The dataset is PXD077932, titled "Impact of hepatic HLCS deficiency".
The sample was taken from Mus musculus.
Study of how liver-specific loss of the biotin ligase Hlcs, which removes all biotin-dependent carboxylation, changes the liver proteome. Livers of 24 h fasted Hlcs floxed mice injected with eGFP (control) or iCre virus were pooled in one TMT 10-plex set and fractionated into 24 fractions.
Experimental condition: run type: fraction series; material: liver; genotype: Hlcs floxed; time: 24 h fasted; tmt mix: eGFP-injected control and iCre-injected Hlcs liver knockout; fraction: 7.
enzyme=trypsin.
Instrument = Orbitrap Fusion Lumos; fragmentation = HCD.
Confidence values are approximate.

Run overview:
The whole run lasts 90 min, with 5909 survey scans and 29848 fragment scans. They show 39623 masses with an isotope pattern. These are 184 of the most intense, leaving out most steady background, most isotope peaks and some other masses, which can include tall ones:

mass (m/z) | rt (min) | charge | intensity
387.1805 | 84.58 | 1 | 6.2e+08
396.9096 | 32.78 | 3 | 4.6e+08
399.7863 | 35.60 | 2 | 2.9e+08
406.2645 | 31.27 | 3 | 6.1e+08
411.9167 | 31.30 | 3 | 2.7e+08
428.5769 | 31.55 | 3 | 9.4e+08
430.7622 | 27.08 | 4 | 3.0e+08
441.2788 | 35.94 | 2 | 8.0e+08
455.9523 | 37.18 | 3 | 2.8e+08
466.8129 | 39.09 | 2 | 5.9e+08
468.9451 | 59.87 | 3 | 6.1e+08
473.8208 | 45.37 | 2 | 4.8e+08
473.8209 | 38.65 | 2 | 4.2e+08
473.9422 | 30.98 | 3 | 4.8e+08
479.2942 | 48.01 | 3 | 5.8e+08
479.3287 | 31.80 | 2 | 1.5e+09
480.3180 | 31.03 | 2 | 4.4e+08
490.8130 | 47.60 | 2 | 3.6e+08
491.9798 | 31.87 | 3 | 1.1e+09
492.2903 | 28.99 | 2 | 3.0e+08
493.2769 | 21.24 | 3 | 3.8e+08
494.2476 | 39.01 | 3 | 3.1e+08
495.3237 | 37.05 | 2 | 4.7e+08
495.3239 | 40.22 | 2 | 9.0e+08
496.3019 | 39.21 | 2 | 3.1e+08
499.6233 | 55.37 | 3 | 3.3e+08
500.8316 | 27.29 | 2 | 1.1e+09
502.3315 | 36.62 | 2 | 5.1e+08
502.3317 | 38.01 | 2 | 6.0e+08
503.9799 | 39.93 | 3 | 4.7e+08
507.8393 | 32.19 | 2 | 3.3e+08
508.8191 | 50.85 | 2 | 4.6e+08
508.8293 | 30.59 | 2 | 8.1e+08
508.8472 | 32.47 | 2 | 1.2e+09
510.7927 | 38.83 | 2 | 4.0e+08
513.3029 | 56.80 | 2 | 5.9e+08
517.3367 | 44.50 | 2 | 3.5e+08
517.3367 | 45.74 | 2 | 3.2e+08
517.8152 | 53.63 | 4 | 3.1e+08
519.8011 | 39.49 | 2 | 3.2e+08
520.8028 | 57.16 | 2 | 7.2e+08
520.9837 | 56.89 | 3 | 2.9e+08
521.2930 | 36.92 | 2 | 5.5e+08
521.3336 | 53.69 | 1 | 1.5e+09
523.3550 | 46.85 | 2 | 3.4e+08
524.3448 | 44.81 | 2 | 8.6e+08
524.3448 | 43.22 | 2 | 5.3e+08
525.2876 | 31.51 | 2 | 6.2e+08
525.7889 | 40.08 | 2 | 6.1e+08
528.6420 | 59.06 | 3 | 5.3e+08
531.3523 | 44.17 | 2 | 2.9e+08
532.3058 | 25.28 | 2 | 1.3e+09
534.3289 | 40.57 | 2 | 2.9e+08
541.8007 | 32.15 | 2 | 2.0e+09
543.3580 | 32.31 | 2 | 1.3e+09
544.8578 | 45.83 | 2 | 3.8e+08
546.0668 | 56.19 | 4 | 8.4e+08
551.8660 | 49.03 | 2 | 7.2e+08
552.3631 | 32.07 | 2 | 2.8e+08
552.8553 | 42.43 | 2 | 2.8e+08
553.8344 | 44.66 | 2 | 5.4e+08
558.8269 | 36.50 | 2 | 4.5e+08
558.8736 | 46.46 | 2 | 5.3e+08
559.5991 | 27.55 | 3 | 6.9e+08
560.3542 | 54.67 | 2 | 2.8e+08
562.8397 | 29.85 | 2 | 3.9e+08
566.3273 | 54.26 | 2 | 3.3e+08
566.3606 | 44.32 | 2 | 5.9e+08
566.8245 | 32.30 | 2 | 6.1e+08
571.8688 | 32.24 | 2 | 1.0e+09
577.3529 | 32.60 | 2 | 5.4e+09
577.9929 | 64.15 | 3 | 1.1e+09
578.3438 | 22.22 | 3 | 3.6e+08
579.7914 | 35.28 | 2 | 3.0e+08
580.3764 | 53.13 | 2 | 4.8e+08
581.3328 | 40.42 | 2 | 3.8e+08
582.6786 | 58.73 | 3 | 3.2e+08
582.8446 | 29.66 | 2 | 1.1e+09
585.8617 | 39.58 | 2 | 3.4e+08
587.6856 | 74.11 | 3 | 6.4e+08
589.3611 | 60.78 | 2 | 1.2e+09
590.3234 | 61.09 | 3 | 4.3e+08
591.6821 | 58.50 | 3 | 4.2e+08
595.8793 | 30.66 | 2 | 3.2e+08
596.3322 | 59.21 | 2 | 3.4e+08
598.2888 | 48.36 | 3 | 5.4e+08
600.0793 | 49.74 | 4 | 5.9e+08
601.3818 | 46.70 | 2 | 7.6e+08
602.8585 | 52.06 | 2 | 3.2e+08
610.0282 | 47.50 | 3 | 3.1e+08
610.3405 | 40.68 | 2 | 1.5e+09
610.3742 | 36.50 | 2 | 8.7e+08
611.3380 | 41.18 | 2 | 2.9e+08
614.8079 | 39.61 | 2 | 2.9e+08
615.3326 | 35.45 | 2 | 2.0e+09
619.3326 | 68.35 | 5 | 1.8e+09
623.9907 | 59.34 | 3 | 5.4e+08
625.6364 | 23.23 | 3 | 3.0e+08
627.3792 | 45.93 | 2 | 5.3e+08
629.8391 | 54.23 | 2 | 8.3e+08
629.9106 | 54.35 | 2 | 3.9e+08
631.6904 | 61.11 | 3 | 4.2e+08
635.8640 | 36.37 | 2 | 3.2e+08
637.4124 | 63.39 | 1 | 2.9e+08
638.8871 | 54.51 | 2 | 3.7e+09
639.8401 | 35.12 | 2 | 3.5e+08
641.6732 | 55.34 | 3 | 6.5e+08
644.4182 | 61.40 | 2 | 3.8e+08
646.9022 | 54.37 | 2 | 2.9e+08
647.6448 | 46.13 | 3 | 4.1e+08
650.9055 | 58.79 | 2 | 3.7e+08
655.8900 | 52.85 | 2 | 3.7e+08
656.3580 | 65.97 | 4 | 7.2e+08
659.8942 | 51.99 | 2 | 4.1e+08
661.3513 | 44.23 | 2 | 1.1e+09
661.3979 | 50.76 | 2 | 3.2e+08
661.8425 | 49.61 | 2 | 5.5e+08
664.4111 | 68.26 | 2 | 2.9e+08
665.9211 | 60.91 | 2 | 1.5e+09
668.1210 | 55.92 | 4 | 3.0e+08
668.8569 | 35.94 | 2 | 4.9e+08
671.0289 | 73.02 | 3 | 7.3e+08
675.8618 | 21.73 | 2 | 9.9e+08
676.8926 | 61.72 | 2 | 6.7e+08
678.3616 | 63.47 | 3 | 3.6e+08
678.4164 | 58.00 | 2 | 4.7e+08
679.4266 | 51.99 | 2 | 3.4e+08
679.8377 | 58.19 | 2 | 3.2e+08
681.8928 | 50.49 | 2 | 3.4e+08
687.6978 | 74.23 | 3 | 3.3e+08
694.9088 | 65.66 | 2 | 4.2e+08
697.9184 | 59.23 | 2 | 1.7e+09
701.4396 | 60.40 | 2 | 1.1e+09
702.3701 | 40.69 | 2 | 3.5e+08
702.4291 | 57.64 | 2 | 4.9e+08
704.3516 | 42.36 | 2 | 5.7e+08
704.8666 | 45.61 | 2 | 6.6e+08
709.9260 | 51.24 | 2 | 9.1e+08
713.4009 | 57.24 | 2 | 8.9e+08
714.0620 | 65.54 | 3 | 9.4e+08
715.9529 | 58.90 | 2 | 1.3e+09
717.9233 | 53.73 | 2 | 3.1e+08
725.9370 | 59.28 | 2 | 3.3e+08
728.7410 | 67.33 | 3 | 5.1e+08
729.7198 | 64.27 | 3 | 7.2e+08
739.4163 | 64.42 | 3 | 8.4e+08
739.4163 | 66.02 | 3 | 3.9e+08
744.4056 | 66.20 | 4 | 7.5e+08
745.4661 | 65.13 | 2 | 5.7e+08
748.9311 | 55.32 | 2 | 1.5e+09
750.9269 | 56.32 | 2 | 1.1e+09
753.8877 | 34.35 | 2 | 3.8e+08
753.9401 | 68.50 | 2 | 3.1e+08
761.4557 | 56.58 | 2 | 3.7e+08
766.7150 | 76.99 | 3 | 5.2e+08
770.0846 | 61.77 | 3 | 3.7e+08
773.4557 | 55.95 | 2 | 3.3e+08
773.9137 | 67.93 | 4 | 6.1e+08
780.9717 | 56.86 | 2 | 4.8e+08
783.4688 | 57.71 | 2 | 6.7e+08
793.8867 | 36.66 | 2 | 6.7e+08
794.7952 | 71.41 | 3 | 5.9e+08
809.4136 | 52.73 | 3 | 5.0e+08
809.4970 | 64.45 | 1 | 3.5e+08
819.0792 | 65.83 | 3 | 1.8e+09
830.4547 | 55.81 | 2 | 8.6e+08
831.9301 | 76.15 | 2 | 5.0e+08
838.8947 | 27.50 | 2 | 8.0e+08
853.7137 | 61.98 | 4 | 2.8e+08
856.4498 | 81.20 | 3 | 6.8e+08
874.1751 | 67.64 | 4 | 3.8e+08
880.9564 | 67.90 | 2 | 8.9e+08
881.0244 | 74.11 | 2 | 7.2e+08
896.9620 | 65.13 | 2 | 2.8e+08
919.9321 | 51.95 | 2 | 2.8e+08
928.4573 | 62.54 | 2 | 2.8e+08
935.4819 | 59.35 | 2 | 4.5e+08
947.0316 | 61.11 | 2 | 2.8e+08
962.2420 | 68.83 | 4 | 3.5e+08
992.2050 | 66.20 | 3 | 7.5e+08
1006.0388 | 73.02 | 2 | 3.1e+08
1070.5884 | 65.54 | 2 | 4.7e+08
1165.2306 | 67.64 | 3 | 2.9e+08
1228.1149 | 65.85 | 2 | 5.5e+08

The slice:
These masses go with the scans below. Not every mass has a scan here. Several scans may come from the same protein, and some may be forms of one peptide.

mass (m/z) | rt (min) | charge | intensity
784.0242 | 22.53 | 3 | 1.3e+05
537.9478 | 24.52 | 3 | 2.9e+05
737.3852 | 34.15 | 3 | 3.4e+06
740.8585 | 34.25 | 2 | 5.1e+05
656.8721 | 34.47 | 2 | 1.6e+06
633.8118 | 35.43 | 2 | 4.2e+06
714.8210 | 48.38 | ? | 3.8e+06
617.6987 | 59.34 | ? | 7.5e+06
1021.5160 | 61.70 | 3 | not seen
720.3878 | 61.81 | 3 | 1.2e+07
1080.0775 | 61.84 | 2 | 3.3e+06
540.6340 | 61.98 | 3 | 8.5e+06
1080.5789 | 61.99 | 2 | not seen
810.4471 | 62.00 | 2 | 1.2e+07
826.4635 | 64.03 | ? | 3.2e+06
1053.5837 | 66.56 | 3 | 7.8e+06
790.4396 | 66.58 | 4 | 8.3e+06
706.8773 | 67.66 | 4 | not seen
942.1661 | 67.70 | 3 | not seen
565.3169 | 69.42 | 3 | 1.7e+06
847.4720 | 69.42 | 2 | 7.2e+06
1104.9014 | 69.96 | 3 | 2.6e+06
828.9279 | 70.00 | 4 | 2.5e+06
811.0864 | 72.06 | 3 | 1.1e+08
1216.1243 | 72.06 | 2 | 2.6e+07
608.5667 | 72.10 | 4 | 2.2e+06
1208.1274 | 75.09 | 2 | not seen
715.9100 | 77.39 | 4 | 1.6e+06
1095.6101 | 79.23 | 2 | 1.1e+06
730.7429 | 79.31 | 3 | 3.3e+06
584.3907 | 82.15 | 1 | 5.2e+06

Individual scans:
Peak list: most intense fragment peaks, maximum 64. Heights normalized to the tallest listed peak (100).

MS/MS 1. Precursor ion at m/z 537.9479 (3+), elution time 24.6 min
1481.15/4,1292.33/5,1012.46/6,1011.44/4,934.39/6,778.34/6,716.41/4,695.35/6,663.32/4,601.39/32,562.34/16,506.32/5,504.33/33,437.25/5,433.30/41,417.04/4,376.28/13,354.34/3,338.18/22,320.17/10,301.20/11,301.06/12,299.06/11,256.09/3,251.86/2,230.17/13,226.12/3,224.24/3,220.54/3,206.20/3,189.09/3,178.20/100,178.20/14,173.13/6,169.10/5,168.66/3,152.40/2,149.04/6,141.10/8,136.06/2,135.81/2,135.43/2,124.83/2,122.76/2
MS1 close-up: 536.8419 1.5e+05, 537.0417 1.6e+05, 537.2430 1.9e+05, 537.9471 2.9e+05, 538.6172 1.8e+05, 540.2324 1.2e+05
Rank 1: SLHVGSNNSDPAGK(+229.16) - 99%
Source protein: SAM and SH3 domain-containing protein 1 (Sash1, P59808)
Peak labels: internal-PA-CO = 141.10, internal-PA = 169.10, a2+ = 173.13, internal-PAG = 226.12, cleaved tag = 230.17, y4++ = 301.20, b3-H2O+ = 320.17, b3+ = 338.18, y1+ = 376.28, y2+ = 433.30, b4+ = 437.25, y3+ = 504.33, y4+ = 601.39, b7+ = 695.35, y5+ = 716.41, b10+ = 1011.44

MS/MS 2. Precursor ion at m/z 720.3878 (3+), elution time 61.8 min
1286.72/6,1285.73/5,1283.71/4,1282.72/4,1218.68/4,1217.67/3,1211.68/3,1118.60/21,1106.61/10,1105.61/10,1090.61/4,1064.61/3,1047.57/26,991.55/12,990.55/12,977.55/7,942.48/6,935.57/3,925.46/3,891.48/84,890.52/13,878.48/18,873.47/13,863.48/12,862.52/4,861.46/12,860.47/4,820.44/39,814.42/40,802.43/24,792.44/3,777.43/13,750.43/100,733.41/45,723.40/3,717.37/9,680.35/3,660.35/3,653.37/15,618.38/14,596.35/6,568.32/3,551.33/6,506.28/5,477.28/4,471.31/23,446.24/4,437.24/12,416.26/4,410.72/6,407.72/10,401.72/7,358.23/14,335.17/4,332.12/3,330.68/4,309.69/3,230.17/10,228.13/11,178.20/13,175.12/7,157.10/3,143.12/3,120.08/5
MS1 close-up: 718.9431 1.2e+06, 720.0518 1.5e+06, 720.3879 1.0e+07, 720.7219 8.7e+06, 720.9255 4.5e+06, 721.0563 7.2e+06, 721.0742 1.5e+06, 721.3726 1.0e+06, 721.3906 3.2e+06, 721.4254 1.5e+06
Rank 1: (+229.16)-QLFDSAVGAVQPGPM(+15.99)LQR - 99%
Source protein: Glycerate kinase (Glyctk, Q8QZY2)
Peak labels: imm F = 120.08, internal-VG = 157.10, y1+ = 175.12, internal-VQ = 228.13, cleaved tag = 230.17, y5++ = 330.68, b1+ = 358.23, y7++ = 407.72, y3+ = 416.26, b2+ = 471.31, y5-CH4SO+ = 596.35, b3+ = 618.38, y6-CH4SO+ = 653.37, y5+ = 660.35, y6+ = 717.37, b4+ = 733.41, y7-CH4SO+ = 750.43, a5+ = 792.44, b5-H2O+ = 802.43, y7+ = 814.42, b5+ = 820.44, a6+ = 863.48, b6-H2O+ = 873.47, y8-CH4SO+ = 878.48, b6+ = 891.48, y8-NH3+ = 925.46, y8+ = 942.48, y9-CH4SO+ = 977.55, b7+ = 990.55, b7+ isotope = 991.55, b8+ = 1047.57, a9+ = 1090.61, y11-CH4SO+ = 1105.61, y11-CH4SO+ isotope = 1106.61, b9+ = 1118.60, b10+ = 1217.67, b10+ isotope = 1218.68

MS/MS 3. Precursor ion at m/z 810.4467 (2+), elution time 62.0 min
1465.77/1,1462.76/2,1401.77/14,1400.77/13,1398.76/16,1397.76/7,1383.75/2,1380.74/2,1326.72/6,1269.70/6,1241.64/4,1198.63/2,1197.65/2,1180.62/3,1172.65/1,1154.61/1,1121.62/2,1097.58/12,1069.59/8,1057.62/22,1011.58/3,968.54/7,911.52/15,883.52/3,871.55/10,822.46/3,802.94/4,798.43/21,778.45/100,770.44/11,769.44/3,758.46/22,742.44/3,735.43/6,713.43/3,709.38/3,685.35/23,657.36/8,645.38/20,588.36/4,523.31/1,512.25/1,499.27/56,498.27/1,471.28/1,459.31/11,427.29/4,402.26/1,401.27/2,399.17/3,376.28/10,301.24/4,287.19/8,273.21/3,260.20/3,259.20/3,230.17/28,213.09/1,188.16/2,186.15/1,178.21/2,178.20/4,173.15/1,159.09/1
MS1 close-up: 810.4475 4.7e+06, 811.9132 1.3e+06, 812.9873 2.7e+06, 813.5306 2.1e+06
Rank 1: (+229.16)-GPDWILGEM(+15.99)K(+229.16) - 99%
Source protein: NADH dehydrogenase [ubiquinone] flavoprotein 1, mitochondrial (Ndufv1, Q91YT0)
Peak labels: imm W = 159.09, cleaved tag = 230.17, a1+ = 259.20, b1+ = 287.19, y1+ = 376.28, internal-PDW = 399.17, y2-CH4SO+ = 459.31, a3+ = 471.28, b3+ = 499.27, internal-PDWI = 512.25, y2+ = 523.31, y3-CH4SO+ = 588.36, y4-CH4SO+ = 645.38, a4+ = 657.36, b4+ = 685.35, y4+ = 709.38, y5-CH4SO+ = 758.46, a5+ = 770.44, p-CH4SO++ = 778.45, b5+ = 798.43, y5+ = 822.46, y6-CH4SO+ = 871.55, a6+ = 883.52, b6+ = 911.52, b7+ = 968.54, y7-CH4SO+ = 1057.62, a8+ = 1069.59, b8+ = 1097.58, y7+ = 1121.62, y8-CH4SO+ = 1172.65, b9-CH4SO+ = 1180.62, y9-CH4SO+ = 1269.70

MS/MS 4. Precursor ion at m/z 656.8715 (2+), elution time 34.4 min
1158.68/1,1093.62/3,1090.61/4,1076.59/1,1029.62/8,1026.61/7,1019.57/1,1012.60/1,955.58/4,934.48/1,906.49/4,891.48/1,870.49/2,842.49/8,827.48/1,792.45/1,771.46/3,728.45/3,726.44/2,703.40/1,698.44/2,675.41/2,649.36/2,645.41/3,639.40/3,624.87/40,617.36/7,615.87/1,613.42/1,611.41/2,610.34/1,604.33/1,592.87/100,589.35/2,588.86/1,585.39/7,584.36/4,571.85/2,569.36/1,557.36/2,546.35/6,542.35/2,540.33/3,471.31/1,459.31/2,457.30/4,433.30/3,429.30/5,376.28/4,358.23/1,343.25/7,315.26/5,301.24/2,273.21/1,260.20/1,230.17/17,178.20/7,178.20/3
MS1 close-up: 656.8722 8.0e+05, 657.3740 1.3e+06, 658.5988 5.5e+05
Rank 1: (+229.16)-INM(+15.99)VSM(+15.99)K(+229.16) - 90%
Source protein: Pantothenate kinase 1 (Pank1, Q8K4K6)
Peak labels: cleaved tag = 230.17, a1+ = 315.26, b1+ = 343.25, y1+ = 376.28, a2+ = 429.30, b2+ = 457.30, y2-CH4SO+ = 459.31, b3-CH4SO+ = 540.33, y3-CH4SO+ = 546.35, b3+ = 604.33, y3+ = 610.34, p-CH4SO++ = 624.87, y4-CH4SO+ = 645.41, a4+ = 675.41, b4+ = 703.40, b5-CH4SO+ = 726.44, y5-CH4SO+ = 792.45, y6-CH4SO+ = 906.49
Another precursor seems to contribute: (+229.16)-QLAPNK(+229.16)PS [z=2] - b2+ = 471.31, b3+ = 542.35, b4+ = 639.40, y5+ = 771.46, y6+ = 842.49, y7+ = 955.58

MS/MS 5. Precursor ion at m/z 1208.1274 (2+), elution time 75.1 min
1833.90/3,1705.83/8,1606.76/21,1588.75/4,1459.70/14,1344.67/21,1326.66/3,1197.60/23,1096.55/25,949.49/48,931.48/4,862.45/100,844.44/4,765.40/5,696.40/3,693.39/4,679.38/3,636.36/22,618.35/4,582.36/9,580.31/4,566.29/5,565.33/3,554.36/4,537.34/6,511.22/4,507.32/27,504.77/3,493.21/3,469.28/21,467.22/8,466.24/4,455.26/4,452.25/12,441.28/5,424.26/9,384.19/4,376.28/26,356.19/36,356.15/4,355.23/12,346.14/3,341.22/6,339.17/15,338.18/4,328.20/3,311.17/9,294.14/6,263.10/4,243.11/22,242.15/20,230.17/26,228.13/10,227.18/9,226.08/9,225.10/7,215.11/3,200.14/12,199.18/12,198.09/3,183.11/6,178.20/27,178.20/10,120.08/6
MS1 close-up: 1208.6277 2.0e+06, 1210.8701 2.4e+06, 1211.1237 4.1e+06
Rank 1: ILQNIQVFDFTFSPEEMK(+229.16) - 99%
Source protein: Aldo-keto reductase family 1 member A1 (Akr1a1, Q9JII6)
Peak labels: imm F = 120.08, a2+ = 199.18, internal-NI-CO = 200.14, internal-QN-CO = 215.11, b2+ = 227.18, internal-NI = 228.13, cleaved tag = 230.17, internal-LQ = 242.15, internal-QN = 243.11, internal-FD = 263.10, internal-IQV = 341.22, b3+ = 355.23, internal-PEE = 356.15, internal-LQN = 356.19, y1+ = 376.28, a4+ = 441.28, b4-NH3+ = 452.25, internal-NIQV = 455.26, b4+ = 469.28, y2+ = 507.32, internal-FDFT = 511.22, a5+ = 554.36, b5-NH3+ = 565.33, b5+ = 582.36, y3-H2O+ = 618.35, y3+ = 636.36, b6-NH3+ = 693.39, y4+ = 765.40, y5-H2O+ = 844.44, y5+ = 862.45, y6-H2O+ = 931.48, y6+ = 949.49, y7+ = 1096.55, y8+ = 1197.60, y9-H2O+ = 1326.66, y9+ = 1344.67, y10+ = 1459.70, y11-H2O+ = 1588.75, y11+ = 1606.76, y12+ = 1705.83, y13+ = 1833.90

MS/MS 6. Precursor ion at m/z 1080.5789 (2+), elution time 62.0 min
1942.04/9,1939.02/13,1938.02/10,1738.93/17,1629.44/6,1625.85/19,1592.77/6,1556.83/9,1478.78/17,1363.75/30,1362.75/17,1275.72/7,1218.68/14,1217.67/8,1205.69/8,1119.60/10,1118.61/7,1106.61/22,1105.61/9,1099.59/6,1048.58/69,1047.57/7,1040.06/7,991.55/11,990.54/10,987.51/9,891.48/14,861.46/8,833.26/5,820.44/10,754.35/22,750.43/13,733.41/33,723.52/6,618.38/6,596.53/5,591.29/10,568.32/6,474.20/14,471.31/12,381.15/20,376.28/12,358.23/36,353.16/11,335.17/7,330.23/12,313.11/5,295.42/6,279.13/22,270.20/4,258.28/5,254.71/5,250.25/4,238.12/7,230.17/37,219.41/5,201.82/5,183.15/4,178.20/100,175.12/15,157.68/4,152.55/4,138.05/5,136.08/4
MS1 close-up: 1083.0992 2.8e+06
Rank 1: (+229.16)-QLFDSAVGAVQPGPM(+15.99)LQR isolated at M+1 - 75% or (+229.16)-QLFDSAVGAVQP(+15.99)GPMLQR isolated at M+1 - 20%
Source protein: Glycerate kinase (Glyctk, Q8QZY2)
Peak labels for the leading candidate: y1+ = 175.12, cleaved tag = 230.17, a1+ = 330.23, b1+ = 358.23, b2+ = 471.31, b3+ = 618.38, b4+ = 733.41, y7-CH4SO+ = 750.43, b5+ = 820.44, b6+ = 891.48, b7+ = 990.54, b7+ isotope = 991.55, b8+ = 1047.57, b8+ isotope = 1048.58, y11-CH4SO+ = 1105.61, y11-CH4SO+ isotope = 1106.61, b9+ = 1118.61, b9+ isotope = 1119.60, b10+ = 1217.67, b10+ isotope = 1218.68, y13-CH4SO+ = 1275.72, y14-CH4SO+ = 1362.75, y14-CH4SO+ isotope = 1363.75

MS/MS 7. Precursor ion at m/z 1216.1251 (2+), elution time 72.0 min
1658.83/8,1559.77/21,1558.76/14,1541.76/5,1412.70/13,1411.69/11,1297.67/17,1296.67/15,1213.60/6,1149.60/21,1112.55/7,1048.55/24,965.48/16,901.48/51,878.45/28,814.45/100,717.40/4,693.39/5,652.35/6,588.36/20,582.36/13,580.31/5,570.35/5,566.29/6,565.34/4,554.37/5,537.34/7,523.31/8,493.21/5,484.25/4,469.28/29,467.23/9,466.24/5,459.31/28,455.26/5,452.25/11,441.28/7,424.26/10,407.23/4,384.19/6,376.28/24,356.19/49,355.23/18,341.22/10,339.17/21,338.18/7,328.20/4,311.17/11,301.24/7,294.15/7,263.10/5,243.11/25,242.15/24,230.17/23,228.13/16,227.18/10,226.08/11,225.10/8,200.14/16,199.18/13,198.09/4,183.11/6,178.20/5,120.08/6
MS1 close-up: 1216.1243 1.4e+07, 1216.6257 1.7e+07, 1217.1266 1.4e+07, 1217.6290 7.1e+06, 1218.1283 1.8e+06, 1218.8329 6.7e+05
Compared with scan 5, this peptide measures about 16.00 Da heavier. Recurring here: scan 5's b2+, b3+, b4+, b5+ and y1+. Shifted by that mass: scan 5's y2+ to 523.31, y3+ to 652.35, y5+ to 878.45, y6+ to 965.48, y7+ to 1112.55.
Rank 1: ILQNIQVFDFTFSPEEM(+15.99)K(+229.16) - 99%
Source protein: Aldo-keto reductase family 1 member A1 (Akr1a1, Q9JII6)
Peak labels: imm F = 120.08, a2+ = 199.18, b2+ = 227.18, cleaved tag = 230.17, internal-IQV = 341.22, b3+ = 355.23, internal-LQN = 356.19, y1+ = 376.28, a4+ = 441.28, b4-NH3+ = 452.25, internal-NIQV = 455.26, y2-CH4SO+ = 459.31, b4+ = 469.28, internal-QNIQ = 484.25, y2+ = 523.31, a5+ = 554.37, b5-NH3+ = 565.34, b5+ = 582.36, y3-CH4SO+ = 588.36, y3+ = 652.35, b6-NH3+ = 693.39, y4-CH4SO+ = 717.40, y5-CH4SO+ = 814.45, y5+ = 878.45, y6-CH4SO+ = 901.48, y6+ = 965.48, y7-CH4SO+ = 1048.55, y7+ = 1112.55, y8-CH4SO+ = 1149.60, y8+ = 1213.60, y9-CH4SO+ = 1296.67, y9-CH4SO+ isotope = 1297.67, y10-CH4SO+ = 1411.69, y10-CH4SO+ isotope = 1412.70, y11-CH4SO+ = 1558.76, y11-CH4SO+ isotope = 1559.77

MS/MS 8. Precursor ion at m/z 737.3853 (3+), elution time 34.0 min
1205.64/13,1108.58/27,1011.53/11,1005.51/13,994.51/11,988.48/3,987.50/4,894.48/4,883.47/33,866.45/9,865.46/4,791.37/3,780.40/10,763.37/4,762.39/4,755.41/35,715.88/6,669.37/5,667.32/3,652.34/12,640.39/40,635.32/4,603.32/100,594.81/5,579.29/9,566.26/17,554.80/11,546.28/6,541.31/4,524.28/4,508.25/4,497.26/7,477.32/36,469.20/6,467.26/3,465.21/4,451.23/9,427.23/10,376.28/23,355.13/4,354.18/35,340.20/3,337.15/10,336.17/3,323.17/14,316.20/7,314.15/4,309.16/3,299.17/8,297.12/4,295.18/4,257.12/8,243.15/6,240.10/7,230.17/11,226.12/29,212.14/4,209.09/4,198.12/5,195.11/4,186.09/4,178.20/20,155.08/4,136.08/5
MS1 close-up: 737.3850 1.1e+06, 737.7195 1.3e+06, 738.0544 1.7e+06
Rank 1: IGQQPQQPGAPPQQDYTK(+229.16) - 99%
Source protein: Far upstream element-binding protein 2 (Khsrp, Q3U0V1)
Peak labels: imm Y = 136.08, internal-PG = 155.08, internal-GQ = 186.09, internal-PP = 195.11, internal-QP-CO = 198.12, internal-QP = 226.12, cleaved tag = 230.17, internal-QQ = 257.12, b3+ = 299.17, internal-GQQ = 314.15, internal-PPQ = 323.17, internal-QQP = 354.18, y1+ = 376.28, b4+ = 427.23, internal-PQQP = 451.23, internal-PQQD = 469.20, y2+ = 477.32, y6-H2O++ = 497.26, internal-PQQPG = 508.25, b5+ = 524.28, y7-NH3++ = 546.28, y7++ = 554.80, internal-PPQQD = 566.26, internal-PQQPGA = 579.29, y8-NH3++ = 594.81, y8++ = 603.32, b6-NH3+ = 635.32, y3+ = 640.39, b6+ = 652.34, y11++ = 715.88, y4+ = 755.41, b7-H2O+ = 762.39, b7-NH3+ = 763.37, b7+ = 780.40, y5-H2O+ = 865.46, y5-NH3+ = 866.45, y5+ = 883.47, b10-H2O+ = 987.50, b10-NH3+ = 988.48, y6-NH3+ = 994.51, b10+ = 1005.51, y6+ = 1011.53, y7+ = 1108.58, y8+ = 1205.64

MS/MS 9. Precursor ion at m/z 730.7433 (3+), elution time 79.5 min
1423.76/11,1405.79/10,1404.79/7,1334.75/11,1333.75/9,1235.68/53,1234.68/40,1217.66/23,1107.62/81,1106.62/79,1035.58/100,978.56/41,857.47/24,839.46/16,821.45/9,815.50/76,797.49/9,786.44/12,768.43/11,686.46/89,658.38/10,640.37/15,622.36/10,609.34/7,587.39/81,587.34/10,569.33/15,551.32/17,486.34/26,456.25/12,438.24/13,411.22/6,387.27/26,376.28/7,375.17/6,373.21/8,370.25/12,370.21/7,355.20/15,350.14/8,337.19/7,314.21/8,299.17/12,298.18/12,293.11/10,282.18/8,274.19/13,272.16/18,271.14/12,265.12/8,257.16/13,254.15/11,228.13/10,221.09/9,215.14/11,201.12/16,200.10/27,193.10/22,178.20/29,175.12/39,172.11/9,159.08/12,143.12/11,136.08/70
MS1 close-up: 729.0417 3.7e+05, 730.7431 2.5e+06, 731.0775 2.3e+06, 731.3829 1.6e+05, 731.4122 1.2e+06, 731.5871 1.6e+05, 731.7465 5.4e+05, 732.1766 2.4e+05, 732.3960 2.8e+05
Rank 1: TGLTTLAQAVQAGYEVTVLVR - 99%
Source protein: Flavin reductase (NADPH) (Blvrb, Q923D2)
Peak labels: imm Y = 136.08, b2+ = 159.08, internal-AQ-CO = 172.11, y1+ = 175.12, internal-GY-CO = 193.10, internal-AQ = 200.10, internal-VT = 201.12, internal-LT = 215.14, internal-GY = 221.09, internal-VQ = 228.13, b3-H2O+ = 254.15, y2-NH3+ = 257.16, internal-YE-CO = 265.12, internal-AQA = 271.14, b3+ = 272.16, y2+ = 274.19, internal-YE = 293.11, internal-QAV = 299.17, internal-TVL = 314.21, internal-GYE = 350.14, b4-H2O+ = 355.20, internal-AQAV = 370.21, y3-NH3+ = 370.25, b4+ = 373.21, y3+ = 387.27, b5-H2O+ = 456.25, y4+ = 486.34, b6-H2O+ = 569.33, b6+ = 587.34, y5+ = 587.39, b7-H2O+ = 640.37, b7+ = 658.38, y6+ = 686.46, b8-H2O+ = 768.43, b8+ = 786.44, y7-H2O+ = 797.49, y7+ = 815.50, b9-H2O+ = 839.46, b9+ = 857.47, y8+ = 978.56, y9+ = 1035.58, y10+ = 1106.62, y10+ isotope = 1107.62, y11-NH3+ = 1217.66, y11+ = 1234.68, y11+ isotope = 1235.68, y12+ = 1333.75, y12+ isotope = 1334.75, y13+ = 1404.79, y13+ isotope = 1405.79

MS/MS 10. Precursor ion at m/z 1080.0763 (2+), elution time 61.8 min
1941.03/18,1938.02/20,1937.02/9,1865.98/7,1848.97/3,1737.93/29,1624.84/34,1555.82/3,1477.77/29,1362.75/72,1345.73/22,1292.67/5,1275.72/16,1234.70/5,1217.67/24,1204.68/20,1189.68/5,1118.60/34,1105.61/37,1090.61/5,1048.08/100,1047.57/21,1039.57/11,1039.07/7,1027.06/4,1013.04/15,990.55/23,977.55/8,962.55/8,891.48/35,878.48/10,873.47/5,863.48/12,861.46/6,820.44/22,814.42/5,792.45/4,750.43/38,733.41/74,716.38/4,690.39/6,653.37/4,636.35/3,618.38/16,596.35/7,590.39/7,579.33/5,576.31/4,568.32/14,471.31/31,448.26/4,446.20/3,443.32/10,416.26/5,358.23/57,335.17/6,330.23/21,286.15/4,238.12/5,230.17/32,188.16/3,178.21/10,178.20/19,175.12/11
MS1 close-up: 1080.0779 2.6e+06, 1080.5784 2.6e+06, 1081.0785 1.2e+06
Same neutral mass as scan 2, in a different charge state and at about the same time. Recurring here: scan 2's b6+, b7+, b8+, b9+, b10+, y1+, y3+ and y7+.
Rank 1: (+229.16)-QLFDSAVGAVQPGPM(+15.99)LQR - 99%
Source protein: Glycerate kinase (Glyctk, Q8QZY2)
Peak labels: y1+ = 175.12, cleaved tag = 230.17, y2-NH3+ = 286.15, a1+ = 330.23, b1+ = 358.23, y3+ = 416.26, a2+ = 443.32, b2+ = 471.31, a3+ = 590.39, y5-CH4SO+ = 596.35, b3+ = 618.38, y6-CH4SO+ = 653.37, b4-NH3+ = 716.38, b4+ = 733.41, y7-CH4SO+ = 750.43, a5+ = 792.45, y7+ = 814.42, b5+ = 820.44, a6+ = 863.48, b6-H2O+ = 873.47, y8-CH4SO+ = 878.48, b6+ = 891.48, a7+ = 962.55, y9-CH4SO+ = 977.55, b7+ = 990.55, b8+ = 1047.57, p-CH4SO++ = 1048.08, a9+ = 1090.61, y11-CH4SO+ = 1105.61, b9+ = 1118.60, a10+ = 1189.68, y12-CH4SO+ = 1204.68, b10+ = 1217.67, y13-CH4SO+ = 1275.72, b11+ = 1345.73, y14-CH4SO+ = 1362.75, y15-CH4SO+ = 1477.77, y16-CH4SO+ = 1624.84, y17-CH4SO+ = 1737.93

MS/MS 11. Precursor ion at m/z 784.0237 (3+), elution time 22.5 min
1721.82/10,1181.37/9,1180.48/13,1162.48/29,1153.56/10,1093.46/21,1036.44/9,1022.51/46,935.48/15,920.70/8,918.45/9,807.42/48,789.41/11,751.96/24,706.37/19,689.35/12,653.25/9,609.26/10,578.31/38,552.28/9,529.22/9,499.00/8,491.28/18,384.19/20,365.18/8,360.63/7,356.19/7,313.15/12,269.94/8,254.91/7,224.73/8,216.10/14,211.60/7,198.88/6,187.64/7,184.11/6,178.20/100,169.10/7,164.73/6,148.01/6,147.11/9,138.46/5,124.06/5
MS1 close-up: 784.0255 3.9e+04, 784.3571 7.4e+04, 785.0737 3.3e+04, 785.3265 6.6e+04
Rank 1: unknown

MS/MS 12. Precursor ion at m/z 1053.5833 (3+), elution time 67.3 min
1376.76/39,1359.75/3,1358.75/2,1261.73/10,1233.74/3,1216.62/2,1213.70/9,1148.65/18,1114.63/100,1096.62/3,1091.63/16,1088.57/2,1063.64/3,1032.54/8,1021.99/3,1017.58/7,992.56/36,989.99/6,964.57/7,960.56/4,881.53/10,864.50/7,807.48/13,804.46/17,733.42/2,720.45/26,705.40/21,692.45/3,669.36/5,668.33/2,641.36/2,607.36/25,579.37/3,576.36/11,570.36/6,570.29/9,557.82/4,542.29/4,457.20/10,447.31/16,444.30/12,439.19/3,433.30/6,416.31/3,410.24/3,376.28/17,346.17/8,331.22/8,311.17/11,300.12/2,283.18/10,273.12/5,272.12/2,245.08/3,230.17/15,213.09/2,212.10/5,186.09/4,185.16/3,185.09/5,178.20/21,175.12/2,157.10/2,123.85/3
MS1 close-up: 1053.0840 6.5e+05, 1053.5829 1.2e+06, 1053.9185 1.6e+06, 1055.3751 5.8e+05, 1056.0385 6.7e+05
Rank 1: (+229.16)-TIYISGQVGLDPSSGQLVPGGVVEEAK(+229.16) - 99%
Source protein: 2-iminobutanoate/2-iminopropanoate deaminase (Rida, P52760)
Peak labels: internal-VG = 157.10, internal-PS = 185.09, internal-GQ = 186.09, internal-PGG = 212.10, internal-DP = 213.09, cleaved tag = 230.17, internal-PSS = 272.12, internal-SGQ = 273.12, internal-DPS = 300.12, internal-VPGG = 311.17, b1+ = 331.22, y1+ = 376.28, internal-PGGVV = 410.24, a2+ = 416.31, b2+ = 444.30, y2+ = 447.31, internal-PSSGQ = 457.20, y9++ = 557.82, internal-PSSGQL = 570.29, y3+ = 576.36, a3+ = 579.37, b3+ = 607.36, a4+ = 692.45, y4+ = 705.40, b4+ = 720.45, y5+ = 804.46, b5+ = 807.48, b6+ = 864.50, y7+ = 960.56, a7+ = 964.57, b7+ = 992.56, y8+ = 1017.58, a8+ = 1063.64, b8+ = 1091.63, y9-H2O+ = 1096.62, y9+ = 1114.63, b9+ = 1148.65, y10+ = 1213.70, a10+ = 1233.74, b10+ = 1261.73, b11-H2O+ = 1358.75, b11-H2O+ isotope = 1359.75, b11+ = 1376.76

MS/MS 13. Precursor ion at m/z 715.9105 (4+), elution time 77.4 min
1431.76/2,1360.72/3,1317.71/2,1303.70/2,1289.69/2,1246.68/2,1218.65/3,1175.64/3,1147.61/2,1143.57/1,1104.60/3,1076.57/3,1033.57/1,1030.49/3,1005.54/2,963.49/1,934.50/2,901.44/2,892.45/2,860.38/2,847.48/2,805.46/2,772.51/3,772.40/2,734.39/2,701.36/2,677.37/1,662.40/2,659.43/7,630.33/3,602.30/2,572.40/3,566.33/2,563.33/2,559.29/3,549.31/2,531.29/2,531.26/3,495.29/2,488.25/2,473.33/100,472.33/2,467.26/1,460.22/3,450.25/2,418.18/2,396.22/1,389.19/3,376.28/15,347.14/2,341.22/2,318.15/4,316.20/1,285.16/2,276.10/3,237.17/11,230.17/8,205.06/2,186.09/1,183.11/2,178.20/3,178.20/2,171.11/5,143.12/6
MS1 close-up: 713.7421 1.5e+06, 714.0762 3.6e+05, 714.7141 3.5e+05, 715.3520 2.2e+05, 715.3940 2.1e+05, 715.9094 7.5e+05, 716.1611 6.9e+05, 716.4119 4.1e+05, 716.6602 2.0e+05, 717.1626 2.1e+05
Rank 1: AVLGM(+15.99)AAAAEELLAQHLVQGVISVPK(+229.16) - 99%
Source protein: Glycerate kinase (Glyctk, Q8QZY2)
Peak labels: a2+ = 143.12, b2+ = 171.11, internal-QG = 186.09, internal-GM(+15.99) = 205.06, cleaved tag = 230.17, y2++ = 237.17, internal-GM(+15.99)A = 276.10, internal-VQG = 285.16, internal-LGM(+15.99) = 318.15, b4+ = 341.22, internal-GM(+15.99)AA = 347.14, y1+ = 376.28, internal-LGM(+15.99)A = 389.19, internal-LAQH = 450.25, y2+ = 473.33, b5+ = 488.25, b6-CH4SO+ = 495.29, a6+ = 531.29, b6+ = 559.29, b7-CH4SO+ = 566.33, y3+ = 572.40, b7+ = 630.33, y4+ = 659.43, b8+ = 701.36, b9+ = 772.40, y5+ = 772.51, b10+ = 901.44, b11+ = 1030.49, b12+ = 1143.57

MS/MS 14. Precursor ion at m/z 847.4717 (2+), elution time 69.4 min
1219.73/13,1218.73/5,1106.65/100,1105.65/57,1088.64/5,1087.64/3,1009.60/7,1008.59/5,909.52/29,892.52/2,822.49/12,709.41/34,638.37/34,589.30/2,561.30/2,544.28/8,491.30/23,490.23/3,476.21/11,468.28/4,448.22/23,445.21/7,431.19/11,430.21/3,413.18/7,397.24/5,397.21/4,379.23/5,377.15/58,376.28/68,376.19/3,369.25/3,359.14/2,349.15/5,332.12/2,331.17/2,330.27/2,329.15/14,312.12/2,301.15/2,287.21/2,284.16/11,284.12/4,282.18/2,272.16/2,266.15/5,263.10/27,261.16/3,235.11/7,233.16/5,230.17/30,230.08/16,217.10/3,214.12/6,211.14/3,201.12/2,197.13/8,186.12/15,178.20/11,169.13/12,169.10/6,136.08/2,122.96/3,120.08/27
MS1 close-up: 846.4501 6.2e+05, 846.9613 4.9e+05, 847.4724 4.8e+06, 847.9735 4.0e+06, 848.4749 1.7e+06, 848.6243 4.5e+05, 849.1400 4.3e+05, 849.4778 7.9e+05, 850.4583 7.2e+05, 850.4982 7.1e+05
Rank 1: FDNVLPVSLAFDK(+229.16) - 99%
Source protein: Ubiquitin-like modifier-activating enzyme ATG7 (Atg7, Q9D906)
Peak labels: imm F = 120.08, internal-PV-CO = 169.13, internal-NV-CO = 186.12, internal-PV = 197.13, internal-SL = 201.12, internal-LP = 211.14, internal-NV = 214.12, internal-DN = 230.08, cleaved tag = 230.17, a2+ = 235.11, b2+ = 263.10, internal-PVS-H2O = 266.15, internal-SLA = 272.16, internal-PVS = 284.16, internal-DNV = 329.15, a3+ = 349.15, b3-H2O+ = 359.14, y1+ = 376.28, b3+ = 377.15, internal-LPVS = 397.24, a4+ = 448.22, internal-PVSLA = 468.28, b4+ = 476.21, y2+ = 491.30, a5+ = 561.30, b5+ = 589.30, y3+ = 638.37, y4+ = 709.41, y5+ = 822.49, y6+ = 909.52, y7+ = 1008.59, y8-H2O+ = 1087.64, y8+ = 1105.65, y9+ = 1218.73

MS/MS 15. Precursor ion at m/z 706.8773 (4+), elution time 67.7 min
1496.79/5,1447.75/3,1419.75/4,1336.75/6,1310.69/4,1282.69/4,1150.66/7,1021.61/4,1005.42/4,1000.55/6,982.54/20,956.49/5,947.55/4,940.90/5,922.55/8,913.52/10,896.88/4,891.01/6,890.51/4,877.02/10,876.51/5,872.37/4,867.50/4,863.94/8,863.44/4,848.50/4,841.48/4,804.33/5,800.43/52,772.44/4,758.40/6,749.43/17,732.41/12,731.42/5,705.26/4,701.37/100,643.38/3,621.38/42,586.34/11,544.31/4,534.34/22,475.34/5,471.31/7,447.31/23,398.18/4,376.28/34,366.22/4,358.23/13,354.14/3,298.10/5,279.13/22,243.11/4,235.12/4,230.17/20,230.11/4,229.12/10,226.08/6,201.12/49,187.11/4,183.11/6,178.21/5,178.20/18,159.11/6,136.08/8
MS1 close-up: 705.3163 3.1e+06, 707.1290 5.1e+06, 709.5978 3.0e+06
Rank 1: (+229.16)-QIDDVLSVASVRPAVLQVEC(+57.02)HPY - 99%
Source protein: Aldo-keto reductase family 1 member A1 (Akr1a1, Q9JII6)
Peak labels: imm Y = 136.08, cleaved tag = 230.17, y2+ = 279.13, b1+ = 358.23, y3-H2O+ = 398.18, b2+ = 471.31, b3+ = 586.34, b4+ = 701.37, y5+ = 705.26, a5+ = 772.44, b5+ = 800.43, y6+ = 804.33, y15++ = 863.44, y15++ isotope = 863.94, b15++ = 890.51, b15++ isotope = 891.01, b6+ = 913.52, y17++ = 956.49, b7-H2O+ = 982.54, b7+ = 1000.55

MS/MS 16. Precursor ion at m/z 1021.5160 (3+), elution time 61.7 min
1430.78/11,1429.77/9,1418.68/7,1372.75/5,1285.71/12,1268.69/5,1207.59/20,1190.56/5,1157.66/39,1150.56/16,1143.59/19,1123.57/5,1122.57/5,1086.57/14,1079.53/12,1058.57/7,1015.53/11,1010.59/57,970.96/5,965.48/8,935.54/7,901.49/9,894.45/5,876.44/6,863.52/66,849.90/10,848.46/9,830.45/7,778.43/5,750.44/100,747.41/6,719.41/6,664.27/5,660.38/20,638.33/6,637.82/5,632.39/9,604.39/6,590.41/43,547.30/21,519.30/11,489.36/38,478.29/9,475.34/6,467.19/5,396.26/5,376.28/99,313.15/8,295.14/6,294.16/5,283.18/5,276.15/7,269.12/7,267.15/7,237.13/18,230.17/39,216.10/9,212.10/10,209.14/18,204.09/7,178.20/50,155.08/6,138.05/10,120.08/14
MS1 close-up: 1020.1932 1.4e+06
Rank 1: HVGPGVLSM(+15.99)ANAGPNTNGSQFFIC(+57.02)TIK(+229.16) - 99%
Source protein: Peptidyl-prolyl cis-trans isomerase F, mitochondrial (Ppif, Q99KR7)
Peak labels: imm F = 120.08, internal-GP = 155.08, a2+ = 209.14, internal-PN = 212.10, internal-NT = 216.10, cleaved tag = 230.17, b2+ = 237.13, internal-GPN = 269.12, b3-H2O+ = 276.15, b3+ = 294.16, internal-PNT-H2O = 295.14, internal-PNT = 313.15, y1+ = 376.28, y2+ = 489.36, a6+ = 519.30, b6+ = 547.30, y3+ = 590.41, a7+ = 632.39, b7+ = 660.38, b8+ = 747.41, y4+ = 750.44, b9-CH4SO+ = 830.45, y5+ = 863.52, b9-H2O+ = 876.44, b9+ = 894.45, b10-CH4SO+ = 901.49, b10+ = 965.48, y6+ = 1010.59, b11-CH4SO+ = 1015.53, b11+ = 1079.53, b12-CH4SO+ = 1086.57, a12+ = 1122.57, a12+ isotope = 1123.57, b13-CH4SO+ = 1143.59, b12+ = 1150.56, y7+ = 1157.66, b13-NH3+ = 1190.56, b13+ = 1207.59, y8-NH3+ = 1268.69, y8+ = 1285.71, y9+ = 1372.75, b15+ = 1418.68, y10+ = 1429.77, y10+ isotope = 1430.78

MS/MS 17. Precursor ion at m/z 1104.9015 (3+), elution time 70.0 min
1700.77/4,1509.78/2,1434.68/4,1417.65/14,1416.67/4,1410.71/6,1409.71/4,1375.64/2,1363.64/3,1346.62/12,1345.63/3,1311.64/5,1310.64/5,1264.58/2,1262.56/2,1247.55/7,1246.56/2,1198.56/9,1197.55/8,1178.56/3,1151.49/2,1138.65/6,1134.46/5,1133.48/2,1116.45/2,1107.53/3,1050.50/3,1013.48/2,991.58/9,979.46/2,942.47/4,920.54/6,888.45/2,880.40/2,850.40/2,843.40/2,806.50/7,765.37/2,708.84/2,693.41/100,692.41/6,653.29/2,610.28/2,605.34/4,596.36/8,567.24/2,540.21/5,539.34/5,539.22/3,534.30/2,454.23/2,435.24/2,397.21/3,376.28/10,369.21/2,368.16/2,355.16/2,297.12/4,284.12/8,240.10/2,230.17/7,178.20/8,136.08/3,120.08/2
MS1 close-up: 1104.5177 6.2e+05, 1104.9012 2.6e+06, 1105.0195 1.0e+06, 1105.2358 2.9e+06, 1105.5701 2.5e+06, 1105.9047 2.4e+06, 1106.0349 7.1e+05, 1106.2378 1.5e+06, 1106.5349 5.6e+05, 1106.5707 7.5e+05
Rank 1: QQGAGDLC(+57.02)PSHLVAPADLGSSLFANIPGYK(+229.16) - 90%
Source protein: Ubiquitin-like modifier-activating enzyme ATG7 (Atg7, Q9D906)
Peak labels: imm F = 120.08, imm Y = 136.08, cleaved tag = 230.17, b2-NH3+ = 240.10, internal-PAD = 284.12, b3-NH3+ = 297.12, internal-APAD = 355.16, b4-NH3+ = 368.16, y1+ = 376.28, internal-PADL = 397.21, internal-PSHL = 435.24, internal-PADLG = 454.23, internal-PSHLV = 534.30, b6-H2O+ = 539.22, y2+ = 539.34, b6-NH3+ = 540.21, b11-H2O++ = 567.24, y3+ = 596.36, internal-PSHLVA = 605.34, b7-NH3+ = 653.29, y4+ = 693.41, b14-H2O++ = 708.84, y5+ = 806.50, b17-H2O++ = 850.40, y6+ = 920.54, b20-NH3++ = 979.46, y7+ = 991.58, b11-H2O+ = 1133.48, b11-NH3+ = 1134.46, y8+ = 1138.65, b11+ = 1151.49, b12-H2O+ = 1246.56, b12-NH3+ = 1247.55, b12+ = 1264.58, b26++ = 1310.64, b13-H2O+ = 1345.63, b13-NH3+ = 1346.62, b13+ = 1363.64, b14-H2O+ = 1416.67, b14-NH3+ = 1417.65, b14+ = 1434.68, b17-NH3+ = 1700.77

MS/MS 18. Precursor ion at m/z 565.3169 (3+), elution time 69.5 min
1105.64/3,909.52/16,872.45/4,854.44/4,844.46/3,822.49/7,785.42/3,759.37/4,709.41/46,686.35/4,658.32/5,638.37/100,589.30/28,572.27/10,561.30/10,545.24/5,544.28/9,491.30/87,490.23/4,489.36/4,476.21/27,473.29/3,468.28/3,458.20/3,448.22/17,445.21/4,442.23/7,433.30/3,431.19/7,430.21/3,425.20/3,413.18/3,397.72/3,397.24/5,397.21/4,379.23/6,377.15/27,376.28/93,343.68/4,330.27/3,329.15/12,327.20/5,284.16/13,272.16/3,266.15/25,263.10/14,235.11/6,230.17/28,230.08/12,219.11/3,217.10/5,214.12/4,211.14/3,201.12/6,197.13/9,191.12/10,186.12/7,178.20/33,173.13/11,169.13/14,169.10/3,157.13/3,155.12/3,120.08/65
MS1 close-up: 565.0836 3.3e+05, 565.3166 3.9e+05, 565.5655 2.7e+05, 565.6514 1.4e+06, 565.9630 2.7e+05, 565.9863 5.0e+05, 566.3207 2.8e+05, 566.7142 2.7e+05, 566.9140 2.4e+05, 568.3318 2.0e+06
The same neutral mass as scan 14, in a different charge state and at about the same time. Shared peaks include that scan's b5+, y1+, y2+, y3+, y4+, y5+, y6+ and y8+.
Rank 1: FDNVLPVSLAFDK(+229.16) - 99%
Source protein: Ubiquitin-like modifier-activating enzyme ATG7 (Atg7, Q9D906)
Peak labels: imm F = 120.08, internal-PV-CO = 169.13, internal-SL-CO = 173.13, internal-NV-CO = 186.12, internal-AF-CO = 191.12, internal-PV = 197.13, internal-SL = 201.12, internal-LP = 211.14, internal-NV = 214.12, internal-AF = 219.11, internal-DN = 230.08, cleaved tag = 230.17, a2+ = 235.11, b2+ = 263.10, internal-PVS-H2O = 266.15, internal-SLA = 272.16, internal-PVS = 284.16, internal-NVL = 327.20, internal-DNV = 329.15, y1+ = 376.28, b3+ = 377.15, internal-LPVS = 397.24, internal-DNVL = 442.23, a4+ = 448.22, b4-H2O+ = 458.20, internal-PVSLA = 468.28, y2-H2O+ = 473.29, b4+ = 476.21, y2+ = 491.30, a5+ = 561.30, b5-NH3+ = 572.27, b5+ = 589.30, y3+ = 638.37, b6+ = 686.35, y4+ = 709.41, b7+ = 785.42, y5+ = 822.49, a8+ = 844.46, b8-H2O+ = 854.44, b8+ = 872.45, y6+ = 909.52, y8+ = 1105.64

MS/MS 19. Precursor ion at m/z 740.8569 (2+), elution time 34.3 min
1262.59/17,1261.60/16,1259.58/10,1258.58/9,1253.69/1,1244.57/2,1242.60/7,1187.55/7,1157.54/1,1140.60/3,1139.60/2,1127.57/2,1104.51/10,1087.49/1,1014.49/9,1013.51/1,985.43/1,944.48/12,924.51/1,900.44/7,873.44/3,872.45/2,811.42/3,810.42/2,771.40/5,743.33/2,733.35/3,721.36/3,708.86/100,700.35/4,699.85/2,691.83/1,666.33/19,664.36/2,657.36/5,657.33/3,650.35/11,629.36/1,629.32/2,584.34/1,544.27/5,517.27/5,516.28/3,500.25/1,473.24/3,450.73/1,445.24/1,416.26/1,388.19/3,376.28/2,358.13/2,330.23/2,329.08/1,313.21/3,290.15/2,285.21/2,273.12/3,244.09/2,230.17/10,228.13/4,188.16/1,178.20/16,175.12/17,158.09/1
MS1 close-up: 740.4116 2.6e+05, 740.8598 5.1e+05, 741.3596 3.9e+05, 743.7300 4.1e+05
Rank 1: (+229.16)-M(+15.99)C(+57.02)ALNENIDR - 95%
Source protein: Pantothenate kinase 1 (Pank1, Q8K4K6)
Peak labels: y1-NH3+ = 158.09, y1+ = 175.12, cleaved tag = 230.17, y2-NH3+ = 273.12, y2+ = 290.15, b2-CH4SO+ = 473.24, y4-NH3+ = 500.25, y4+ = 517.27, b3-CH4SO+ = 544.27, b4-CH4SO+ = 657.36, p-CH4SO++ = 708.86, b4+ = 721.36, y6-NH3+ = 743.33, b5-CH4SO+ = 771.40, y7+ = 873.44, b6-CH4SO+ = 900.44, y8+ = 944.48, b7-CH4SO+ = 1014.49, y9-NH3+ = 1087.49, y9+ = 1104.51, b8-CH4SO+ = 1127.57, b9-CH4SO+ = 1242.60

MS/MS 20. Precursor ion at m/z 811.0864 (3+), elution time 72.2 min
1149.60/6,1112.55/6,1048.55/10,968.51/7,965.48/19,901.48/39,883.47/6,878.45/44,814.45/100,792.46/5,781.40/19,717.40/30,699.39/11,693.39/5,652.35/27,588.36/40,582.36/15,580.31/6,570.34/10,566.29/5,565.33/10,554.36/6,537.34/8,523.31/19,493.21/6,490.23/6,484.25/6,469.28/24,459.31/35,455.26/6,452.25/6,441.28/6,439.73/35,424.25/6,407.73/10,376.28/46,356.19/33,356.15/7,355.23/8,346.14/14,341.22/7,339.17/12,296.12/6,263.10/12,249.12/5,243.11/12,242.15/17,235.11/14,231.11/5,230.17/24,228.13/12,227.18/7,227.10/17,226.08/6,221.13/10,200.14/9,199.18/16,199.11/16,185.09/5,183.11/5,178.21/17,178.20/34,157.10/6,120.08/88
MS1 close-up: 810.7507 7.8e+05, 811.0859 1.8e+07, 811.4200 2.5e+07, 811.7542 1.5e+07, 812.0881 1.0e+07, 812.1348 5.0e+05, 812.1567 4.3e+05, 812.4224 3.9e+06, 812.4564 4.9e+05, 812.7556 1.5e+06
Same neutral mass as scan 7, in a different charge state and at about the same time. Recurring here: that scan's b4+, b5+, y1+, y2+, y3+, y5+, y6+ and y7+.
Rank 1: ILQNIQVFDFTFSPEEM(+15.99)K(+229.16) - 99%
Source protein: Aldo-keto reductase family 1 member A1 (Akr1a1, Q9JII6)
Peak labels: imm F = 120.08, a2+ = 199.18, b2+ = 227.18, cleaved tag = 230.17, internal-IQV = 341.22, b3+ = 355.23, internal-PEE = 356.15, internal-LQN = 356.19, y1+ = 376.28, y5-CH4SO++ = 407.73, y5++ = 439.73, a4+ = 441.28, b4-NH3+ = 452.25, internal-NIQV = 455.26, y2-CH4SO+ = 459.31, b4+ = 469.28, internal-QNIQ = 484.25, internal-QVFD = 490.23, y2+ = 523.31, a5+ = 554.36, b5-NH3+ = 565.33, b5+ = 582.36, y3-CH4SO+ = 588.36, y3+ = 652.35, b6-NH3+ = 693.39, y4-CH4SO+ = 717.40, y4+ = 781.40, b7-NH3+ = 792.46, y5-CH4SO+ = 814.45, y5+ = 878.45, y6-CH4SO+ = 901.48, y6+ = 965.48, y7-CH4SO+ = 1048.55, y7+ = 1112.55, y8-CH4SO+ = 1149.60

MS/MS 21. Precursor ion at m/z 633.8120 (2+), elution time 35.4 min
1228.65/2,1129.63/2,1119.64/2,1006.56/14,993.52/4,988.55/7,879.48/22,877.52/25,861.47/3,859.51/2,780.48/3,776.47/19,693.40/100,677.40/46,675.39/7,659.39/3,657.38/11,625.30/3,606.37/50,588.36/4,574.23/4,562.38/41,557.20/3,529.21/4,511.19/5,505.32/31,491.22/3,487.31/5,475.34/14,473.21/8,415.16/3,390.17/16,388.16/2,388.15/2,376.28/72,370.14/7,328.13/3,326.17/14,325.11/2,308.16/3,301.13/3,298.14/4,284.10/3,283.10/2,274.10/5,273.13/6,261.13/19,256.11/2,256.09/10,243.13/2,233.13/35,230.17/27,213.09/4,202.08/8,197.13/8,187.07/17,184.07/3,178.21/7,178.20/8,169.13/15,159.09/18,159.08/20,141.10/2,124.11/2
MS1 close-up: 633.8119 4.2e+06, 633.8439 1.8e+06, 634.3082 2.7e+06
Rank 1: DASNWSTEK(+229.16) - 99%
Source protein: Activator of 90 kDa heat shock protein ATPase homolog 1 (Ahsa1, Q8BK64)
Peak labels: a2+ = 159.08, imm W = 159.09, internal-SN-H2O = 184.07, b2+ = 187.07, internal-SN = 202.08, cleaved tag = 230.17, b3-H2O+ = 256.09, internal-NW-CO = 273.13, b3+ = 274.10, internal-NW = 301.13, b4-H2O+ = 370.14, y1+ = 376.28, b4+ = 388.15, internal-SNW = 388.16, y2-H2O+ = 487.31, y2+ = 505.32, b5-NH3+ = 557.20, b5+ = 574.23, y3-H2O+ = 588.36, y3+ = 606.37, p-NH3++ = 625.30, y4-H2O+ = 675.39, y4+ = 693.40, y5-H2O+ = 861.47, y5+ = 879.48, y6+ = 993.52

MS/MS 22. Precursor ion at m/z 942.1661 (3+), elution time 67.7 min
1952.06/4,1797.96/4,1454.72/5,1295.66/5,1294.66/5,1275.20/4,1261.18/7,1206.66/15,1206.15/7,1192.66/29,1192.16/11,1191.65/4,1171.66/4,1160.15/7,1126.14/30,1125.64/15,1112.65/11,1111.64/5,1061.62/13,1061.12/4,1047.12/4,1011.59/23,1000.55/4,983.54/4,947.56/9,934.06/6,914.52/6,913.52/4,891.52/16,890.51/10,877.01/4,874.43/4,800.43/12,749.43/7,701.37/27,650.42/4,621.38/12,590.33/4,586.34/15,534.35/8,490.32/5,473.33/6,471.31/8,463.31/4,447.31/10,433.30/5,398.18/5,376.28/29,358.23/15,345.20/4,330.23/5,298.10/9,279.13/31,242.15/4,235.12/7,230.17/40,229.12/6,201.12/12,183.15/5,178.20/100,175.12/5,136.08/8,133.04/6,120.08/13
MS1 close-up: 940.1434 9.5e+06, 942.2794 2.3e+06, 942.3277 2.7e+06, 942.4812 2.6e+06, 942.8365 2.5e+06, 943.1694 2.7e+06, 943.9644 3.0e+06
Same neutral mass as scan 15, at another charge and at about the same time. Recurring here: scan 15's b2+, b3+, b4+, b5+, b6+, b7+, b15++ and y2+.
Rank 1: (+229.16)-QIDDVLSVASVRPAVLQVEC(+57.02)HPY - 90%
Source protein: Aldo-keto reductase family 1 member A1 (Akr1a1, Q9JII6)
Peak labels: imm C(cam) = 133.04, imm Y = 136.08, cleaved tag = 230.17, y2+ = 279.13, a1+ = 330.23, b1+ = 358.23, y3-H2O+ = 398.18, b2+ = 471.31, b3+ = 586.34, b4+ = 701.37, b5+ = 800.43, b15++ = 890.51, b6+ = 913.52, b7+ = 1000.55

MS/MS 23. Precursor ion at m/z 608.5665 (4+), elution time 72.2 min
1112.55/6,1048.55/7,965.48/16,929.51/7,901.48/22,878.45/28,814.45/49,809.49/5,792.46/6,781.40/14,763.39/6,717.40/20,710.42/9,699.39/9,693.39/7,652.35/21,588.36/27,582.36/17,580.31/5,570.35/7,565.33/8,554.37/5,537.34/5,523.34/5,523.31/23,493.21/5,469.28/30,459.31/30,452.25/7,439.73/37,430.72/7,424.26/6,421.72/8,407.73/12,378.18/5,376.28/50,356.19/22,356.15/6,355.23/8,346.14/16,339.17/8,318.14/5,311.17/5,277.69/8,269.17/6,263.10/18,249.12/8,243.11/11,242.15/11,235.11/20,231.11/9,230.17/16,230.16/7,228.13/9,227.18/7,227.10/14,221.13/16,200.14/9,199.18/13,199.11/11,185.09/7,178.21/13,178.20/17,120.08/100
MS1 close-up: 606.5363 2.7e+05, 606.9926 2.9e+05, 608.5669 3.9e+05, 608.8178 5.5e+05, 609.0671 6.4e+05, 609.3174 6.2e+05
Same neutral mass as scan 20, in a different charge state and at about the same time. Shared peaks include scan 20's y1+, y2+, y3+, y4+, y5+, y5++, y6+ and y7+.
Rank 1: ILQNIQVFDFTFSPEEM(+15.99)K(+229.16) - 99%
Source protein: Aldo-keto reductase family 1 member A1 (Akr1a1, Q9JII6)
Peak labels: imm F = 120.08, internal-SP = 185.09, internal-PE-CO = 199.11, a2+ = 199.18, internal-NI-CO = 200.14, internal-FT-CO = 221.13, internal-PE = 227.10, b2+ = 227.18, internal-NI = 228.13, cleaved tag = 230.17, internal-FT-H2O = 231.11, internal-FS = 235.11, internal-LQ = 242.15, internal-QN = 243.11, internal-FT = 249.12, internal-FD = 263.10, b3+ = 355.23, internal-PEE = 356.15, internal-LQN = 356.19, y1+ = 376.28, y5-CH4SO++ = 407.73, y5-H2O++ = 430.72, y5++ = 439.73, b4-NH3+ = 452.25, y2-CH4SO+ = 459.31, b4+ = 469.28, y2+ = 523.31, a5+ = 554.37, b5-NH3+ = 565.33, b5+ = 582.36, y3-CH4SO+ = 588.36, y3+ = 652.35, b6-NH3+ = 693.39, b6+ = 710.42, y4-CH4SO+ = 717.40, y4-H2O+ = 763.39, y4+ = 781.40, b7-NH3+ = 792.46, b7+ = 809.49, y5-CH4SO+ = 814.45, y5+ = 878.45, y6-CH4SO+ = 901.48, y6+ = 965.48, y7-CH4SO+ = 1048.55, y7+ = 1112.55

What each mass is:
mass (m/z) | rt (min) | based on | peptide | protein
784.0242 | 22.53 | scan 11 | unassigned | -
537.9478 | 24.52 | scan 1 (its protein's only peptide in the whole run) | SLHVGSNNSDPAGK(+229.16) | Sash1 (rests on one peptide)
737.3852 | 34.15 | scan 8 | IGQQPQQPGAPPQQDYTK(+229.16) | Khsrp
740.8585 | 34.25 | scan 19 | (+229.16)-M(+15.99)C(+57.02)ALNENIDR | Pank1
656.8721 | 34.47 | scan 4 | (+229.16)-INM(+15.99)VSM(+15.99)K(+229.16) | Pank1
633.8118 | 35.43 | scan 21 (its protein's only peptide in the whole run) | DASNWSTEK(+229.16) | Ahsa1 (rests on one peptide)
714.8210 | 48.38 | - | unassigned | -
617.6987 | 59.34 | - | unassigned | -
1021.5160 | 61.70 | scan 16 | HVGPGVLSM(+15.99)ANAGPNTNGSQFFIC(+57.02)TIK(+229.16) | Ppif
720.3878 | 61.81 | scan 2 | (+229.16)-QLFDSAVGAVQPGPM(+15.99)LQR | Glyctk
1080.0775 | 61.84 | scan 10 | (+229.16)-QLFDSAVGAVQPGPM(+15.99)LQR | Glyctk
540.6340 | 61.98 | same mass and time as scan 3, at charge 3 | (+229.16)-GPDWILGEM(+15.99)K(+229.16) | Ndufv1
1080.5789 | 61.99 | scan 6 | (+229.16)-QLFDSAVGAVQPGPM(+15.99)LQR isolated at M+1 (site uncertain) | Glyctk
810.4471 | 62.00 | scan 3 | (+229.16)-GPDWILGEM(+15.99)K(+229.16) | Ndufv1
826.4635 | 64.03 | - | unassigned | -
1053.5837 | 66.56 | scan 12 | (+229.16)-TIYISGQVGLDPSSGQLVPGGVVEEAK(+229.16) | Rida
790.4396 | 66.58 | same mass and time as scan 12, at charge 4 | (+229.16)-TIYISGQVGLDPSSGQLVPGGVVEEAK(+229.16) | Rida
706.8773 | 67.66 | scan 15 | (+229.16)-QIDDVLSVASVRPAVLQVEC(+57.02)HPY | Akr1a1
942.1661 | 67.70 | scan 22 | (+229.16)-QIDDVLSVASVRPAVLQVEC(+57.02)HPY | Akr1a1
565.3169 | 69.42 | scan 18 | FDNVLPVSLAFDK(+229.16) | Atg7
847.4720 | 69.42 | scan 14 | FDNVLPVSLAFDK(+229.16) | Atg7
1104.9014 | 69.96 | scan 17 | QQGAGDLC(+57.02)PSHLVAPADLGSSLFANIPGYK(+229.16) | Atg7
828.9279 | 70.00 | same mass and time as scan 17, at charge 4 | QQGAGDLC(+57.02)PSHLVAPADLGSSLFANIPGYK(+229.16) | Atg7
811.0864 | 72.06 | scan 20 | ILQNIQVFDFTFSPEEM(+15.99)K(+229.16) | Akr1a1
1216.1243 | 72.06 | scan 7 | ILQNIQVFDFTFSPEEM(+15.99)K(+229.16) | Akr1a1
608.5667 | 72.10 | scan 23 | ILQNIQVFDFTFSPEEM(+15.99)K(+229.16) | Akr1a1
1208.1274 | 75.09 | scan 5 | ILQNIQVFDFTFSPEEMK(+229.16) | Akr1a1
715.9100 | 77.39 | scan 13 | AVLGM(+15.99)AAAAEELLAQHLVQGVISVPK(+229.16) | Glyctk
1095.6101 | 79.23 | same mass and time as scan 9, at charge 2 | TGLTTLAQAVQAGYEVTVLVR | Blvrb
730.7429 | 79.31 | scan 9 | TGLTTLAQAVQAGYEVTVLVR | Blvrb
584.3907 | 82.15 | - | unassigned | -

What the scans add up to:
- Scans 2, 6, 10 and 13: 2 peptides of Glycerate kinase (Glyctk, Q8QZY2). These scans cover residues 40-57 and 89-114 of its 523 residues.
- Scans 4 and 19: 2 peptides of Pantothenate kinase 1 (Pank1, Q8K4K6). These scans cover residues 482-491 and 501-507 of its 548 residues.
- Scans 5, 7, 15, 20, 22 and 23: 2 peptides of Aldo-keto reductase family 1 member A1 (Akr1a1, Q9JII6). These scans cover residues 168-190 and 270-287 of its 325 residues.
- Scans 14, 17 and 18: 2 peptides of Ubiquitin-like modifier-activating enzyme ATG7 (Atg7, Q9D906). These scans cover residues 513-542 and 628-640 of its 698 residues.